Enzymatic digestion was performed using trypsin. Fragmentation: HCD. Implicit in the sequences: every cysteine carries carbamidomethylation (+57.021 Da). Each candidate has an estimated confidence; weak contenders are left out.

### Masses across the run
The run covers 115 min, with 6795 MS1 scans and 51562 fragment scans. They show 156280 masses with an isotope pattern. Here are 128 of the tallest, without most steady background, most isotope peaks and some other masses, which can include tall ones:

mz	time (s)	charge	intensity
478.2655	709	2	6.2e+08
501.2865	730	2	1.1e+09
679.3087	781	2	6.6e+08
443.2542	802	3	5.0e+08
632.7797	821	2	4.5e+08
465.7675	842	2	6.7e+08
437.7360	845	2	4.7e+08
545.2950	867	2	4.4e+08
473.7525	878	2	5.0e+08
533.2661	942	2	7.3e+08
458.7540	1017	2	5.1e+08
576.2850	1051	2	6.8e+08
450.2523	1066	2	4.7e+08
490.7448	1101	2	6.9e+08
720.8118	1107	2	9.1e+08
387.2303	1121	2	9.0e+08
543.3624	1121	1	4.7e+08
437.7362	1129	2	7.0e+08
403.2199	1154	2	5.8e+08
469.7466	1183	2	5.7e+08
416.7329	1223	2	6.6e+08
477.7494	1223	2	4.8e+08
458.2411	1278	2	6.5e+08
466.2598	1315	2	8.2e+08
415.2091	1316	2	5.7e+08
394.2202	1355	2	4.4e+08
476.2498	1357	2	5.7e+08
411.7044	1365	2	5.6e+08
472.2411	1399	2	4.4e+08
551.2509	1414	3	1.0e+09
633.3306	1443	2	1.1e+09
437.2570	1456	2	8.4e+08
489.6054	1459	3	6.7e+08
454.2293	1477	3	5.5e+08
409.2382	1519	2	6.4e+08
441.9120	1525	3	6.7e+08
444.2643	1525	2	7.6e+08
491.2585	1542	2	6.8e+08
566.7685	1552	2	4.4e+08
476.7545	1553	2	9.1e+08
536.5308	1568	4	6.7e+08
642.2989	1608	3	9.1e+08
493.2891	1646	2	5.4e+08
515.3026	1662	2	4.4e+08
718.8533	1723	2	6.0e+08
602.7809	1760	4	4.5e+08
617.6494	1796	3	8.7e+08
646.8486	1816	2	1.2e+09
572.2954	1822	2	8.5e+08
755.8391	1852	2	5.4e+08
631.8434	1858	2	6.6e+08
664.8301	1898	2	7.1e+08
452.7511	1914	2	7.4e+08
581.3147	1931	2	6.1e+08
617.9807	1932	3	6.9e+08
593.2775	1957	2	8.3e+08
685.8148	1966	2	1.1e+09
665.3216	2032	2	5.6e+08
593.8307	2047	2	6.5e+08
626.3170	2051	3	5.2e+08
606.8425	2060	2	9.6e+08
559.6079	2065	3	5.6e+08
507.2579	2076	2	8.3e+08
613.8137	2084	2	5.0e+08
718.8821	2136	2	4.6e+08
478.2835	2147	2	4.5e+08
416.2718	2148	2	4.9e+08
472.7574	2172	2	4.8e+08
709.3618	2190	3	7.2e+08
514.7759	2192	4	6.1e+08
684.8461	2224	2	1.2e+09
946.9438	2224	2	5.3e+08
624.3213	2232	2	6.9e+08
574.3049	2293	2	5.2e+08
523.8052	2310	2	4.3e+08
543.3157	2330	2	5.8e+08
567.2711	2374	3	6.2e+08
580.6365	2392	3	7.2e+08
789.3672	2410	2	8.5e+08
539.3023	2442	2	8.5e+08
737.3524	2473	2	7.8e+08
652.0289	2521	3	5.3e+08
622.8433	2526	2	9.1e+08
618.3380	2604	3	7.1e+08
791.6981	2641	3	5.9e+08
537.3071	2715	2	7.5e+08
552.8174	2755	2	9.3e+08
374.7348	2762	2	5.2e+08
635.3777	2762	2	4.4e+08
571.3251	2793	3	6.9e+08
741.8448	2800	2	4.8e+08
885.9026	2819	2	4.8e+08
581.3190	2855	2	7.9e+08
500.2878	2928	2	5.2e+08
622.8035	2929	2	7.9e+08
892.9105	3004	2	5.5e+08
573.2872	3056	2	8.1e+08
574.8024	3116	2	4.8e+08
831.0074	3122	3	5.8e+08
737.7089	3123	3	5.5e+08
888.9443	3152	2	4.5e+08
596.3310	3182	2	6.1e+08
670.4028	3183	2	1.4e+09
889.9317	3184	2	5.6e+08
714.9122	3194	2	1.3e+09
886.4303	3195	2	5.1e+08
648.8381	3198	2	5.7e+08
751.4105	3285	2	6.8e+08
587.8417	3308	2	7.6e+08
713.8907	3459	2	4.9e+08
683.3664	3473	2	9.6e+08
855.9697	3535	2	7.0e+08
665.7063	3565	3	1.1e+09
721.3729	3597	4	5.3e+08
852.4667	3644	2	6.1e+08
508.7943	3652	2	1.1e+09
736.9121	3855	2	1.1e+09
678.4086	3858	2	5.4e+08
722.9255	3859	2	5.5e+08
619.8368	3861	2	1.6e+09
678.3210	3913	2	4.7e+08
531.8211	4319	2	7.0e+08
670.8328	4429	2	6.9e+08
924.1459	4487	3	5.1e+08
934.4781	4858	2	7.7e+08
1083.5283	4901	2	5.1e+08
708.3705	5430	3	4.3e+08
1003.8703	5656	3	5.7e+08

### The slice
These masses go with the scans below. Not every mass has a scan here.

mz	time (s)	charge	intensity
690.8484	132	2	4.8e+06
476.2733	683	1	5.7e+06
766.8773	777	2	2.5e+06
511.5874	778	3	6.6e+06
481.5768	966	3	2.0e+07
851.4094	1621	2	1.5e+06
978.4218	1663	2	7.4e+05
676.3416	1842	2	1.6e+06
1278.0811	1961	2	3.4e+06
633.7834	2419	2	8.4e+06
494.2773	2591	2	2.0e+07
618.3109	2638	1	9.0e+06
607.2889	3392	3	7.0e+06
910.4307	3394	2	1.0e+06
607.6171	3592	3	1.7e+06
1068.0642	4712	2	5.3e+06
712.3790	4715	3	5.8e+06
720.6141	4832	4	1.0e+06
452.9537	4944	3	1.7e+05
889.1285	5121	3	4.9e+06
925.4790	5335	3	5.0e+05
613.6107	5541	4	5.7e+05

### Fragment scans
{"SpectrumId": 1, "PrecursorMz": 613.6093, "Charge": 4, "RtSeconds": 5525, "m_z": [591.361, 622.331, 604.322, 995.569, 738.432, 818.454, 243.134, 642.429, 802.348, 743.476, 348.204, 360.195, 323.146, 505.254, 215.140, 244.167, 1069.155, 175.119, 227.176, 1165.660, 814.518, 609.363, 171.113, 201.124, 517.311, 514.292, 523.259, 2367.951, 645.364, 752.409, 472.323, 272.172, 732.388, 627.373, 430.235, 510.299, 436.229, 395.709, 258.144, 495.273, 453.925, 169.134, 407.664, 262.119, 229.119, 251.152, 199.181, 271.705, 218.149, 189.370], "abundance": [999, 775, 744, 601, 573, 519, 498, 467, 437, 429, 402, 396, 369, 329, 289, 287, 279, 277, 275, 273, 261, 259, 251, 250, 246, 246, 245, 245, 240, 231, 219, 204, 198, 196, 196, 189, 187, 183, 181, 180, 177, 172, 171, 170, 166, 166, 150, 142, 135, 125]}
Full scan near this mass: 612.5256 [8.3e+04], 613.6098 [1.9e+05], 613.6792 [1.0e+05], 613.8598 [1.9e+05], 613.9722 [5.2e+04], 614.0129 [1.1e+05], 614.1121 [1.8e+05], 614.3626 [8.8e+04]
Sequence: NAHISVPVLELLGLSGLFPIHPK (prob. 0.99)
Annotation:
y5	591.361
b6	622.331
b6-H2O	604.322
y9	995.569
y6	738.432
b8	818.454
int. LE	243.134
int. PIH	348.204
b7++	360.195
b3	323.146
b5-H2O	505.254
int. LE-CO	215.140
y2	244.167
int. LL	227.176
y11	1165.660
int. LG	171.113
int. IS	201.124
b5	523.259
b4	436.229
int. GLS	258.144
int. FPIH	495.273
int. HI	251.152
int. LL-CO	199.181

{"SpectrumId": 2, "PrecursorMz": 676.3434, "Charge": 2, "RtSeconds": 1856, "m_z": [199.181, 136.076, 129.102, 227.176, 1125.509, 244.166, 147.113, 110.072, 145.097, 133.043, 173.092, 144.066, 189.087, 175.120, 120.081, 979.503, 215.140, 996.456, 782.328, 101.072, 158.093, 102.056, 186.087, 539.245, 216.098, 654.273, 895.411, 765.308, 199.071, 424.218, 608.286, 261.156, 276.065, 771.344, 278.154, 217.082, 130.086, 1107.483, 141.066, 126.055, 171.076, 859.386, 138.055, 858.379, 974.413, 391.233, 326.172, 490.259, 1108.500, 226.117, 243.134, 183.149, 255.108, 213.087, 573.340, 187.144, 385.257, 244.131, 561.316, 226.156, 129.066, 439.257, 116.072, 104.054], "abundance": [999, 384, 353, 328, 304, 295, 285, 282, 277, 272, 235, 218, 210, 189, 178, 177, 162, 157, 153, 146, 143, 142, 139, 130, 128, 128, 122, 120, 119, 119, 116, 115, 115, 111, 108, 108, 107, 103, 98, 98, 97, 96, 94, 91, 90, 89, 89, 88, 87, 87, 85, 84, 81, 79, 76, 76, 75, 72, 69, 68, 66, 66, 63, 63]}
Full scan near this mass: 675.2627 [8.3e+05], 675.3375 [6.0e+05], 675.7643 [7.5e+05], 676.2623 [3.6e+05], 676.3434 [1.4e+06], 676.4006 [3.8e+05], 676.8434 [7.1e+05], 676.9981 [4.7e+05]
Sequence: IIETIQDDYNK (prob. 0.99)
Annotation:
a2	199.181
imm(Y)	136.076
y1-H2O	129.102
b2	227.176
y9	1125.509
y1	147.113
y8	996.456
y6	782.328
imm(Q)	101.072
imm(E)	102.056
y4	539.245
y5	654.273
y7	895.411
y6-NH3	765.308
y3	424.218
y2	261.156
y1-NH3	130.086
y9-H2O	1107.483
y2-NH3	244.131
b4-H2O	439.257

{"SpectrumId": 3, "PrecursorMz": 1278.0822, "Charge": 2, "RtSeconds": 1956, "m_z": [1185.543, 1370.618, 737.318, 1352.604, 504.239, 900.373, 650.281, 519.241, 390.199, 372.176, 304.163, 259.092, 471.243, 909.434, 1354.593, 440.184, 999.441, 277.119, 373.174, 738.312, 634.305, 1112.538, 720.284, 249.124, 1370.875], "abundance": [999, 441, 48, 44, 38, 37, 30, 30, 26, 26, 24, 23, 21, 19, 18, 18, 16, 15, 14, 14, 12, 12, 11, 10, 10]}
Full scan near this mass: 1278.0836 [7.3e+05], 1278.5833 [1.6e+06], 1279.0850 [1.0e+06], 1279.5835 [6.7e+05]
Sequence: not identified

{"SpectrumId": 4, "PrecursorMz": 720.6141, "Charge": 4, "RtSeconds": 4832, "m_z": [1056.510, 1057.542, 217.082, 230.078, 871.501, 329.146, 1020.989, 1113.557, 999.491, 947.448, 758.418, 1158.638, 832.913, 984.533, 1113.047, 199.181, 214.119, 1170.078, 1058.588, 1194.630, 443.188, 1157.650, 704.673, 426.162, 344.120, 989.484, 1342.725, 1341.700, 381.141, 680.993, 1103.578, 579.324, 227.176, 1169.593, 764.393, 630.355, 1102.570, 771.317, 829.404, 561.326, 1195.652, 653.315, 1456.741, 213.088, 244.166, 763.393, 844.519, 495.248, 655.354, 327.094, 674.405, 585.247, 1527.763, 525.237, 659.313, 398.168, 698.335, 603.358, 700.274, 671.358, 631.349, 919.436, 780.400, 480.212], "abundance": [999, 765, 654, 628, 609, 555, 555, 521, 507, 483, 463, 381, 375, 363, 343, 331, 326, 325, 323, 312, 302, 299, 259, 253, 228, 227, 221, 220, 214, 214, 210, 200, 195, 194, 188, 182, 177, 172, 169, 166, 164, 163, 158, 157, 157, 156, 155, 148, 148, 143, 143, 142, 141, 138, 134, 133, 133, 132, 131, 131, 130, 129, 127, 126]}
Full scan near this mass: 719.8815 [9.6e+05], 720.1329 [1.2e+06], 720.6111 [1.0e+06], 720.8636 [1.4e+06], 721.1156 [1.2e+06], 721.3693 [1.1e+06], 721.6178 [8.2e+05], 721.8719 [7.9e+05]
Sequence: VNDNVLIAFGGDHADFHWLQNVIER (prob. 0.99)
Annotation:
y18++	1056.510
int. ND	230.078
y7	871.501
b3	329.146
y17++	1020.989
y19++ 13C	1113.557
y16++	947.448
y6	758.418
y13++	832.913
y19++	1113.047
int. LI-CO	199.181
b2	214.119
y9	1194.630
b4	443.188
y18+++	704.673
b4-NH3	426.162
int. NDN	344.120
y10	1341.700
y17+++	680.993
int. LI	227.176
y20++	1169.593
y12++	764.393
y5	630.355
y11	1456.741
b6	655.354
y12	1527.763
b5-NH3	525.237
y10++	671.358

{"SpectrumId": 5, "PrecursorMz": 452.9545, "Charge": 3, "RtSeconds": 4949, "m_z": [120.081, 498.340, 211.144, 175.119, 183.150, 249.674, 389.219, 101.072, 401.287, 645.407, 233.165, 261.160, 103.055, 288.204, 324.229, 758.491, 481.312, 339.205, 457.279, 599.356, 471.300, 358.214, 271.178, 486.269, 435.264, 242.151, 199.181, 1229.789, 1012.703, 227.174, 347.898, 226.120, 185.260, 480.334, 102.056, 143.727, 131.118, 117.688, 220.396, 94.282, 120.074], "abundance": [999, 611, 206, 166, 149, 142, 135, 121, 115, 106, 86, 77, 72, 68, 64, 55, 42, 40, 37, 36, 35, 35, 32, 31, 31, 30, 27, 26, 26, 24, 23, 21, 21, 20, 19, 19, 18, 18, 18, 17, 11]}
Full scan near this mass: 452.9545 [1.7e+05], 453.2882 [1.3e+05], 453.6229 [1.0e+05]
Sequence: FLQPLLFPLIR (prob. 0.99)
Annotation:
imm(F)	120.081
y4	498.340
int. PL	211.144
y1	175.119
int. PL-CO	183.150
y4++	249.674
b3	389.219
imm(Q)	101.072
y3	401.287
y5	645.407
a2	233.165
b2	261.160
y2	288.204
int. PLL	324.229
y6	758.491
y4-NH3	481.312
int. LQP	339.205
b5	599.356
int. PLLF	471.300
int. LFP	358.214
y2-NH3	271.178
b4	486.269
int. LQ	242.151
int. LL-CO	199.181
int. LL	227.174
int. QP	226.120

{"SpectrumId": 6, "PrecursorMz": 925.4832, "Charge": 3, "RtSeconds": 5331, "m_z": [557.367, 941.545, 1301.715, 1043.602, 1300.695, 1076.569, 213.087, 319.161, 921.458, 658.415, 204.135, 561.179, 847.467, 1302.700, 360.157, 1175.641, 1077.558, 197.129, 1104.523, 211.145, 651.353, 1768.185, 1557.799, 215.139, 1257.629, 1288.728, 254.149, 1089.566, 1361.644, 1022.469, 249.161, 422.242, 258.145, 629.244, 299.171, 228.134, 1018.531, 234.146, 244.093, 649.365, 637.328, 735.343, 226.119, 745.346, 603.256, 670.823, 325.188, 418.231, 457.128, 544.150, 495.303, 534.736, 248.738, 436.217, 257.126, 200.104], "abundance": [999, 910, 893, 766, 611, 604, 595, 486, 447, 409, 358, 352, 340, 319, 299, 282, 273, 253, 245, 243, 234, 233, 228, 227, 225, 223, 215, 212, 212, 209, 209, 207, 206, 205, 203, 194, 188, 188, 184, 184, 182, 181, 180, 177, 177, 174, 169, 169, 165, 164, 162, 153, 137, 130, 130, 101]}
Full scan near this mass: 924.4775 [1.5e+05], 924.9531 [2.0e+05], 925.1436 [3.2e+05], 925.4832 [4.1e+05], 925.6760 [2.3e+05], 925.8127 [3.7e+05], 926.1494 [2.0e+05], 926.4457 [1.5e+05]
Sequence: IYDNNWQGLIGQAPDFPWTPILSK at M+1 (prob. 0.75); or IYDNNWQGLIGQ[+0.9840]APDFPWTPILSK (prob. 0.15)
Annotation, taking the likeliest candidate:
y5	557.367
y8	941.545
y11	1300.695
y6	658.415
int. PDF	360.157
b9	1104.523
a2	249.161
int. QGL	299.171
y2	234.146
int. GQA	257.126

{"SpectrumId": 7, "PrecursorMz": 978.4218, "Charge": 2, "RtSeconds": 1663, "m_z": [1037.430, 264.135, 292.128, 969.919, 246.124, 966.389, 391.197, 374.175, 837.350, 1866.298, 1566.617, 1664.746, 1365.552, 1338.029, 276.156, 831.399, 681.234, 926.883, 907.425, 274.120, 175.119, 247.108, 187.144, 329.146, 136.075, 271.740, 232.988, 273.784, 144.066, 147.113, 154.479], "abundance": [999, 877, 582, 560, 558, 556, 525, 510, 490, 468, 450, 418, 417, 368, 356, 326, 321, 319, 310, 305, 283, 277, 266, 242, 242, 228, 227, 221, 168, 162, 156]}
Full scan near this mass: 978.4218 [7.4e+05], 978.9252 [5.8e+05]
Sequence: QYVAENDVAETTEDDEK (prob. 0.99)
Annotation:
y9	1037.430
a2	264.135
b2	292.128
prec-NH3++	969.919
y8	966.389
b3	391.197
b3-NH3	374.175
y7	837.350
y12	1365.552
y2	276.156
b2-H2O	274.120
int. NDV	329.146
imm(Y)	136.075
y1	147.113

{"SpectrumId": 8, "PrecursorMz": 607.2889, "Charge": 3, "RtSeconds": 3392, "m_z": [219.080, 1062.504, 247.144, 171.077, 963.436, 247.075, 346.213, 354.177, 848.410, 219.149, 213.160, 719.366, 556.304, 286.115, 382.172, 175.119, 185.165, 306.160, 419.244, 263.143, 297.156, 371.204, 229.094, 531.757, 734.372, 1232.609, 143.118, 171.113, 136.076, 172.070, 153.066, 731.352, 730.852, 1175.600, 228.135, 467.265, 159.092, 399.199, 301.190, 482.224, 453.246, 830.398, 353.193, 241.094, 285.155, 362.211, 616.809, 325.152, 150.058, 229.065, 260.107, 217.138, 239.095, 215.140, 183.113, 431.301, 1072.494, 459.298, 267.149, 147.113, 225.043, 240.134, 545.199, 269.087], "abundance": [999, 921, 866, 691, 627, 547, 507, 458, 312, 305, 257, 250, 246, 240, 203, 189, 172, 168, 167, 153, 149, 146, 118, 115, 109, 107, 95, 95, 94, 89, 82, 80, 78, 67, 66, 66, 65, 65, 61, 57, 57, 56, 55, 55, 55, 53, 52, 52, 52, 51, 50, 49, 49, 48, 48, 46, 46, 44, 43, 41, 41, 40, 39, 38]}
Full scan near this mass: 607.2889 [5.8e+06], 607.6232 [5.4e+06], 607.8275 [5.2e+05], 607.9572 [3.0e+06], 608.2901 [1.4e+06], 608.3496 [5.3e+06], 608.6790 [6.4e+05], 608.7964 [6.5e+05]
Sequence: DMLGGNGIVDEYHIMR (prob. 0.99)
Annotation:
a2	219.080
y8	1062.504
y7	963.436
b2	247.075
y6	848.410
int. IV	213.160
y5	719.366
y4	556.304
int. GGNG	286.115
y1	175.119
int. IV-CO	185.165
y2	306.160
y3	419.244
int. GGN	229.094
y8++	531.757
y10	1232.609
int. LG-CO	143.118
int. LG	171.113
imm(Y)	136.076
y13++ 13C	731.352
y13++	730.852
y9	1175.600
int. LGG	228.135
y7++	482.224
y6-H2O	830.398
int. NGI	285.155
y10++	616.809
b2-H2O	229.065
int. DEYH	545.199

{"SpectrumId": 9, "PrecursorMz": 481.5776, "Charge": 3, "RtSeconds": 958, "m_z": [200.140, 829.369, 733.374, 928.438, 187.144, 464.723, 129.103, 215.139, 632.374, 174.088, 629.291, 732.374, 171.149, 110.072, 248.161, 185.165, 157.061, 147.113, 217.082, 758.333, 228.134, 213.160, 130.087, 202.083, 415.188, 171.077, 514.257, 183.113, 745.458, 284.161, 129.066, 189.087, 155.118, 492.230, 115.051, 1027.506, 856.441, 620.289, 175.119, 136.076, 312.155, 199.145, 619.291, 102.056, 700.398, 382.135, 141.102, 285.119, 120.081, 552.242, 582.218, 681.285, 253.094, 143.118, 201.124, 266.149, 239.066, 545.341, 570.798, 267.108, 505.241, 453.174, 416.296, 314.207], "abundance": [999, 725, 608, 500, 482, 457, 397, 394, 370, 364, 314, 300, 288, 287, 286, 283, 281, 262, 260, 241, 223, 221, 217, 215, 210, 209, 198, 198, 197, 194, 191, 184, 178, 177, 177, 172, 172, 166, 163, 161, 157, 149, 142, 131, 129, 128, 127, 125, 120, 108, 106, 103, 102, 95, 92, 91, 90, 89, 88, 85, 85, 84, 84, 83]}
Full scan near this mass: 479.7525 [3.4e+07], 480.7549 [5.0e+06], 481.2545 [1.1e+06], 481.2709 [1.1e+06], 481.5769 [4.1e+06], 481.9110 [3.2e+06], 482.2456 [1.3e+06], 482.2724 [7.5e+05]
Sequence: NFNRTVFAEDTK at M+1 (prob. 0.30); or NSSPEPQALTPSSK (prob. 0.25); or something else (prob. 0.45)
Annotation, taking the likeliest candidate:
b6 13C	733.374
y1-H2O	129.103
b6	732.374
y2	248.161
y1	147.113
y1-NH3	130.087
b4-H2O	514.257
y4	492.230
imm(E)	102.056
imm(F)	120.081

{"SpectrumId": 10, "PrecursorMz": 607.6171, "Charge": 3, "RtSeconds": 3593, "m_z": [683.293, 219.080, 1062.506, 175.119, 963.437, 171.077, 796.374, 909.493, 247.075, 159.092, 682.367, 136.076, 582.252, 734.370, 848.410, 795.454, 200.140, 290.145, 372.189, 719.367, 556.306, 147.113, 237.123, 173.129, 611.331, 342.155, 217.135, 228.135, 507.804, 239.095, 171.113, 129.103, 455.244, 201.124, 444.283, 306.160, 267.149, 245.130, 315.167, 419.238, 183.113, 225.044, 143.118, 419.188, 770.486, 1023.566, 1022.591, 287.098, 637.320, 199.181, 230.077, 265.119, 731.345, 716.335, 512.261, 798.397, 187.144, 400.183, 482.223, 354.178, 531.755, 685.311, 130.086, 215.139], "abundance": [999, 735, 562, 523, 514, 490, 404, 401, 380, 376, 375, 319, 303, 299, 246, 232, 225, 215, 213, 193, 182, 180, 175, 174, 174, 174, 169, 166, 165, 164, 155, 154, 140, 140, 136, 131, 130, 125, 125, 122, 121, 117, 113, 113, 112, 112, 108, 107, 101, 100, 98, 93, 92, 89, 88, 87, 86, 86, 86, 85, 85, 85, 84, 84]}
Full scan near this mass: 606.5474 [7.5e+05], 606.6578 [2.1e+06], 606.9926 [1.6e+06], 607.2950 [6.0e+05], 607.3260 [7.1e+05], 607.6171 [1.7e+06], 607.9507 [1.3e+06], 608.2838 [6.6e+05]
Compared with scan 8, the neutral mass is about 0.98 Da heavier. Shared peaks include that scan's y2, y4, y5, y6, y7, y7++, y8 and y8++. Shifted by that mass, divided by the ion's charge: scan 8's y13++ to 731.345.
Sequence: DMLGGN[+0.9840]GIVDEYHIMR (prob. 0.90)
Annotation:
a2	219.080
y8	1062.506
y1	175.119
y7	963.437
b2	247.075
imm(Y)	136.076
y6	848.410
y5	719.367
y4	556.306
int. LGG	228.135
y2	306.160
int. GGN[+0.9840]G	287.098
int. GGN[+0.9840]	230.077
y13++	731.345
y7++	482.223
y8++	531.755

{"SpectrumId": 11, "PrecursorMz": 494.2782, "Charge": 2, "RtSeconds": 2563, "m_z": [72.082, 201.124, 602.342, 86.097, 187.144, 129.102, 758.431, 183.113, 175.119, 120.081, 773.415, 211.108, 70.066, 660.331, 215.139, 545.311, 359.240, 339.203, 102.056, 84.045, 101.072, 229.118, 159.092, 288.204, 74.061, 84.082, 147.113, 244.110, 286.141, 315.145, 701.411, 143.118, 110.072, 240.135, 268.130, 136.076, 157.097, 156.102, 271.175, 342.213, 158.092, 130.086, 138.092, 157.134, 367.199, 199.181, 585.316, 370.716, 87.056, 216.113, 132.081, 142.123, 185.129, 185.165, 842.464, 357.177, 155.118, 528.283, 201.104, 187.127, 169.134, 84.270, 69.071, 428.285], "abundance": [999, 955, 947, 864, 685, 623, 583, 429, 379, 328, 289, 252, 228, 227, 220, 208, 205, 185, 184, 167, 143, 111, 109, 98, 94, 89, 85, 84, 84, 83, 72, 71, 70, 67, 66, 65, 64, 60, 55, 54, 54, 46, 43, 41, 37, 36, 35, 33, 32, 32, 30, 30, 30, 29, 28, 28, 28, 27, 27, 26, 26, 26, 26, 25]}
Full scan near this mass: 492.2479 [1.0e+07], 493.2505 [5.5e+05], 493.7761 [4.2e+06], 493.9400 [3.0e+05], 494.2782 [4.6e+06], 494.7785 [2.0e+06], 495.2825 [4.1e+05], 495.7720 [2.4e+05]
Sequence: EVGVGWAIR at M+1 (prob. 0.90); or TLIDQLER (prob. 0.05)
Annotation, taking the likeliest candidate:
imm(V)	72.082
a2	201.124
y5	602.342
imm(L/I)	86.097
int. VG-CO	129.102
y7	758.431
y1	175.119
b2-H2O	211.108
y3	359.240
a1	102.056
imm(E-H2O)	84.045
b2	229.118
imm(W)	159.092
y2	288.204
int. GW	244.110
b3	286.141
int. GWA	315.145
y6	701.411
b3-H2O	268.130
int. VG	157.097
y2-NH3	271.175
y3-NH3	342.213
y1-NH3	158.092
int. AI-CO	157.134
b4-H2O	367.199
y5-NH3	585.316
int. GW-CO	216.113
int. AI	185.129

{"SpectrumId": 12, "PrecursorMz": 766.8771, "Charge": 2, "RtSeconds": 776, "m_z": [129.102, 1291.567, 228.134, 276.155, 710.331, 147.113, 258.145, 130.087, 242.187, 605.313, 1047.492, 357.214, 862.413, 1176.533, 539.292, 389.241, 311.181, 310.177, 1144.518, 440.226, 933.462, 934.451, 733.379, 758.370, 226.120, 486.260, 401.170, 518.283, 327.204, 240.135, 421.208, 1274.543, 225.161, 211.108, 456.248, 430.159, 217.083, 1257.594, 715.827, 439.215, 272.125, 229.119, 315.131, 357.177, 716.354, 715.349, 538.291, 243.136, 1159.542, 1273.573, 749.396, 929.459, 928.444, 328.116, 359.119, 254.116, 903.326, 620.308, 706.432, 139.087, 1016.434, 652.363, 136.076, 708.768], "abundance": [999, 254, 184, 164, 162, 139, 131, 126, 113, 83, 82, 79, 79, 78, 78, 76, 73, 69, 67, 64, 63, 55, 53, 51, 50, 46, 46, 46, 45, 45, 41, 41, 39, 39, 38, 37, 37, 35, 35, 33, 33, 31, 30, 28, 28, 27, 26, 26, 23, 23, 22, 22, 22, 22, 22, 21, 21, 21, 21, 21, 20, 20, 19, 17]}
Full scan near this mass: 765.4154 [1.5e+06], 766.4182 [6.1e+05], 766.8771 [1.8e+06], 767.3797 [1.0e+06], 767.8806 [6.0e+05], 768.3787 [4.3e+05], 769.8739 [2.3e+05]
Sequence: LKDENAEQSEIEK (prob. 0.99)
Annotation:
y1-H2O	129.102
y11	1291.567
y2	276.155
y12++	710.331
y1	147.113
y2-H2O	258.145
y1-NH3	130.087
b2	242.187
y5	605.313
y9	1047.492
b3	357.214
y7	862.413
y10	1176.533
y3	389.241
b10	1144.518
y8	933.462
y6	733.379
prec-NH3++	758.370
b4	486.260
y4	518.283
y11-NH3	1274.543
b2-NH3	225.161
int. DENA	430.159
int. SE	217.083
b11	1257.594
int. ENA	315.131
y6-NH3	716.354
y6-H2O	715.349
int. EI	243.136
y11-H2O	1273.573
b8	928.444
int. DEN	359.119
b11-H2O++	620.308

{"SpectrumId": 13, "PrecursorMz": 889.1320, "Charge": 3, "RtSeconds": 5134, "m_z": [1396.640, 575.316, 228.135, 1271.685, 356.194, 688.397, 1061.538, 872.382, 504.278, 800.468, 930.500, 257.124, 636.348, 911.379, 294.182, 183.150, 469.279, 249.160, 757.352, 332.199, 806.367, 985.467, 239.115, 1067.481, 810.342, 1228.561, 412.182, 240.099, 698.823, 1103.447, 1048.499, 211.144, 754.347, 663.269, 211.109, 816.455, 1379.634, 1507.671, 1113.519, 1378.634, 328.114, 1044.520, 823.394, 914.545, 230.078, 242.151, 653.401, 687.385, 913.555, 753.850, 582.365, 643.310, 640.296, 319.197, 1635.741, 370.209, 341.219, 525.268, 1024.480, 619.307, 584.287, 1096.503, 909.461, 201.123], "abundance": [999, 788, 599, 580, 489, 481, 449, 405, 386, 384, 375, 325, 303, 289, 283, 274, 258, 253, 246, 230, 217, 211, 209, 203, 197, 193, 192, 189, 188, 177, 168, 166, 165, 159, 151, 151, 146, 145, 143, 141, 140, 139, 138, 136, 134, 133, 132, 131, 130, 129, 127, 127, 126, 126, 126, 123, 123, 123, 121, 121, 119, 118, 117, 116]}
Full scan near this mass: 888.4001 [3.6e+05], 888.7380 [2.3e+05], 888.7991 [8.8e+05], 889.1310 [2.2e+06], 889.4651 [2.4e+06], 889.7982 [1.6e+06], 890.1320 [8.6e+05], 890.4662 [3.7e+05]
Sequence: VQQLIAFLVQQPADQIDNSFDFK at M+1 (prob. 0.99)
Annotation:
y12	1396.640
b2	228.135
b3	356.194
y7	872.382
b7	800.468
int. QQ	257.124
y2	294.182
b4	469.279
y6	757.352
int. IAF	332.199
y8	985.467
y10	1228.561
int. QPAD	412.182
y12++	698.823
y13-NH3++	754.347
b2-NH3	211.109
y12-H2O 13C	1379.634
y13-NH3	1507.671
y9	1113.519
y12-H2O	1378.634
int. DN	230.078
int. QL	242.151
b6	653.401
b8	913.555
y13-H2O++	753.850
b5	582.365
y5	643.310
int. PADQID	640.296
y14-NH3	1635.741
int. QQL	370.209
int. LVQ	341.219
int. PADQI	525.268
y9-NH3	1096.503

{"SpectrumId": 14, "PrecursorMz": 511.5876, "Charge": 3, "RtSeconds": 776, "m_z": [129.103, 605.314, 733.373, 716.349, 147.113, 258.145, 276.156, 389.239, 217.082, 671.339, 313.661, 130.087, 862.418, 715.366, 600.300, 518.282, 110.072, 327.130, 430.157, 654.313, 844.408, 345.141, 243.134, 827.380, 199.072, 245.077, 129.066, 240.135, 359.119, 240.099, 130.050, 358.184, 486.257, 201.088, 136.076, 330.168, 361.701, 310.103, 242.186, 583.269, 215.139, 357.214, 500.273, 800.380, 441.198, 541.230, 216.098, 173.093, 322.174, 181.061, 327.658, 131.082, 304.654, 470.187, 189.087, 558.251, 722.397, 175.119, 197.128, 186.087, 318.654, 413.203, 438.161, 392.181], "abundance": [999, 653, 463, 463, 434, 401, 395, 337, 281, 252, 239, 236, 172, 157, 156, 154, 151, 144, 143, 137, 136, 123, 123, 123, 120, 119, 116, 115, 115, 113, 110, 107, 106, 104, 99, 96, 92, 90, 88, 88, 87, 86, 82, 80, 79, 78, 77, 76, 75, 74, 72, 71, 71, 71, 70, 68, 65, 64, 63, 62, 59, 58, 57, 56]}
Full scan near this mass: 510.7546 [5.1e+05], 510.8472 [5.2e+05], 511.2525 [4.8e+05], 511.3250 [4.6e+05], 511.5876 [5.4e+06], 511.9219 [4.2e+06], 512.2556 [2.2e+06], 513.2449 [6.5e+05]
The same neutral mass as scan 12, in a different charge state and at about the same time. Recurring here: scan 12's b4, y1, y2, y3, y4, y5, y6 and y7.
Sequence: LKDENAEQSEIEK (prob. 0.99)
Annotation:
y1-H2O	129.103
y5	605.314
y6	733.373
y6-NH3	716.349
y1	147.113
y2-H2O	258.145
y2	276.156
y3	389.239
int. SE	217.082
b6	671.339
y1-NH3	130.087
y7	862.418
y6-H2O	715.366
b5	600.300
y4	518.282
int. EQS-H2O	327.130
int. DENA	430.157
b6-NH3	654.313
y7-H2O	844.408
int. EQS	345.141
int. EI	243.134
int. SE-H2O	199.072
int. DE	245.077
int. DEN	359.119
y6-H2O++	358.184
b4	486.257
int. AE	201.088
int. SEI	330.168
b2	242.186
b5-NH3	583.269
int. EI-CO	215.139
b3	357.214
y4-H2O	500.273
b7	800.380
int. QS	216.098
int. AE-CO	173.093
b6-NH3++	327.658
int. SE-CO	189.087
int. NA	186.087
b7-NH3++	392.181

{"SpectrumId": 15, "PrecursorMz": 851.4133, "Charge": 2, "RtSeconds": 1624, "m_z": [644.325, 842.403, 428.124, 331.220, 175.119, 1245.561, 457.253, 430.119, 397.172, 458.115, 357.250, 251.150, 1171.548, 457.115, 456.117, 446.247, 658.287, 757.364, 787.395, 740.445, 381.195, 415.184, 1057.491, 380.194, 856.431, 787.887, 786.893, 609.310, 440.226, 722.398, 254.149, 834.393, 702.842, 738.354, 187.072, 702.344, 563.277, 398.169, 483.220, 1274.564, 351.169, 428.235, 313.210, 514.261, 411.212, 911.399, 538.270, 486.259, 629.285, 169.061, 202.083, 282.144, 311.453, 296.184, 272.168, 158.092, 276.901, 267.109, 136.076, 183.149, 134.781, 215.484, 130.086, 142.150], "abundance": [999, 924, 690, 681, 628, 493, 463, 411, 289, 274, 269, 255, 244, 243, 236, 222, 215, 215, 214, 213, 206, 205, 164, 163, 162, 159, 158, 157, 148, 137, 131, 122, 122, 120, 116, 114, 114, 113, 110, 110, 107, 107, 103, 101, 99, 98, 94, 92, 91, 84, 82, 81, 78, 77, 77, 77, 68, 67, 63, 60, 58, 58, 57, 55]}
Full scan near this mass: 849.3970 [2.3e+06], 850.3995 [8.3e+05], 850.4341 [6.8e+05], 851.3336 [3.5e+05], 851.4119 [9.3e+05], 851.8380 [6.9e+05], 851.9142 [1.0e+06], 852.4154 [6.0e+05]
Sequence: EGIDVNSNVVNDDRR (prob. 0.99)
Annotation:
y11++	644.325
prec-H2O++	842.403
y2	331.220
y1	175.119
b4-H2O	397.172
y10-NH3	1171.548
y3	446.247
y5-NH3	658.287
y6-NH3	757.364
y14++ 13C	787.395
b4	415.184
y7-NH3	856.431
y14++	786.893
b2	187.072
y3-H2O	428.235
y2-H2O	313.210
b2-H2O	169.061
int. NS	202.083
b3-H2O	282.144
y1-NH3	158.092

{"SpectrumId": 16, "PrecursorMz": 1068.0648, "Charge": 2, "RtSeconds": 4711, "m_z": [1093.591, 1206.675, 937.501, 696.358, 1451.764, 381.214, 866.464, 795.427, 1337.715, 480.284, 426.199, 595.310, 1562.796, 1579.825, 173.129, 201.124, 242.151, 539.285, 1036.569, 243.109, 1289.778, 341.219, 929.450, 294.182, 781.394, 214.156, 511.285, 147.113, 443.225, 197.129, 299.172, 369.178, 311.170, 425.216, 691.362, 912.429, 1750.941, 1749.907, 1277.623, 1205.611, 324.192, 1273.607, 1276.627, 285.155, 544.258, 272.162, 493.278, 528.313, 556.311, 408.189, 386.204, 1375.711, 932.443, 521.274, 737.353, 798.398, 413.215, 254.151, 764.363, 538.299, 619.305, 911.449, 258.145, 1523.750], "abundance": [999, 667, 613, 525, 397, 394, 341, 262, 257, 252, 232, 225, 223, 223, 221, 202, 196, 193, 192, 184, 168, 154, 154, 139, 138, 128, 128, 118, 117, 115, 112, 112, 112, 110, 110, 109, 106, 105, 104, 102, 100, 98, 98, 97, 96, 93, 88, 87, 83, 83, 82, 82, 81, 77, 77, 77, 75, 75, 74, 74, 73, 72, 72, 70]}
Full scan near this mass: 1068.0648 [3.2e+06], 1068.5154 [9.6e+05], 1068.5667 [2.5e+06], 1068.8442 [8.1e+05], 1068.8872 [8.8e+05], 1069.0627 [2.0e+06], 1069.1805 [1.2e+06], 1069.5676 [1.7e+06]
Sequence: SLANGLQNMLGVAAVTDVSFK (prob. 0.99)
Annotation:
y11	1093.591
y12	1206.675
y9	937.501
y6	696.358
y14	1451.764
y3	381.214
y8	866.464
y7	795.427
y13	1337.715
y4	480.284
b5-NH3	426.199
y5	595.310
y15-NH3	1562.796
y15	1579.825
a2	173.129
b2	201.124
int. LQ	242.151
b6-NH3	539.285
y10	1036.569
int. QN	243.109
int. LGVA	341.219
b9	929.450
y2	294.182
int. LQ-CO	214.156
y1	147.113
b5	443.225
int. LAN	299.172
b4-NH3	369.178
b5-H2O	425.216
b9-NH3	912.429
int. NGL	285.155
b3	272.162
a6	528.313
b6	556.311
b4	386.204
int. NGLQ	413.215
b3-H2O	254.151
b6-H2O	538.299
b9-H2O	911.449

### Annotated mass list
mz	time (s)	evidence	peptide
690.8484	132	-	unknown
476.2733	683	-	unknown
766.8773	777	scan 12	LKDENAEQSEIEK
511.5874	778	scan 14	LKDENAEQSEIEK
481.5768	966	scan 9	NFNRTVFAEDTK at M+1 (only a guess)
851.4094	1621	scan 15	EGIDVNSNVVNDDRR
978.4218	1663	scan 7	QYVAENDVAETTEDDEK
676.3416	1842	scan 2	IIETIQDDYNK
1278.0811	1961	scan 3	unknown
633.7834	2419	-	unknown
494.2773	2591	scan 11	EVGVGWAIR at M+1
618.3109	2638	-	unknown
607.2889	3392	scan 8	DMLGGNGIVDEYHIMR
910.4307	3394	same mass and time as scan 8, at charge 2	DMLGGNGIVDEYHIMR
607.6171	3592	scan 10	DMLGGN[+0.9840]GIVDEYHIMR
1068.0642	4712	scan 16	SLANGLQNMLGVAAVTDVSFK
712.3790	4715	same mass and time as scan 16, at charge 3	SLANGLQNMLGVAAVTDVSFK
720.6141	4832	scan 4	VNDNVLIAFGGDHADFHWLQNVIER
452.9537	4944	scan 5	FLQPLLFPLIR
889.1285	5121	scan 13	VQQLIAFLVQQPADQIDNSFDFK at M+1
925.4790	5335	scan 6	IYDNNWQGLIGQAPDFPWTPILSK at M+1 (uncertain)
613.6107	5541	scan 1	NAHISVPVLELLGLSGLFPIHPK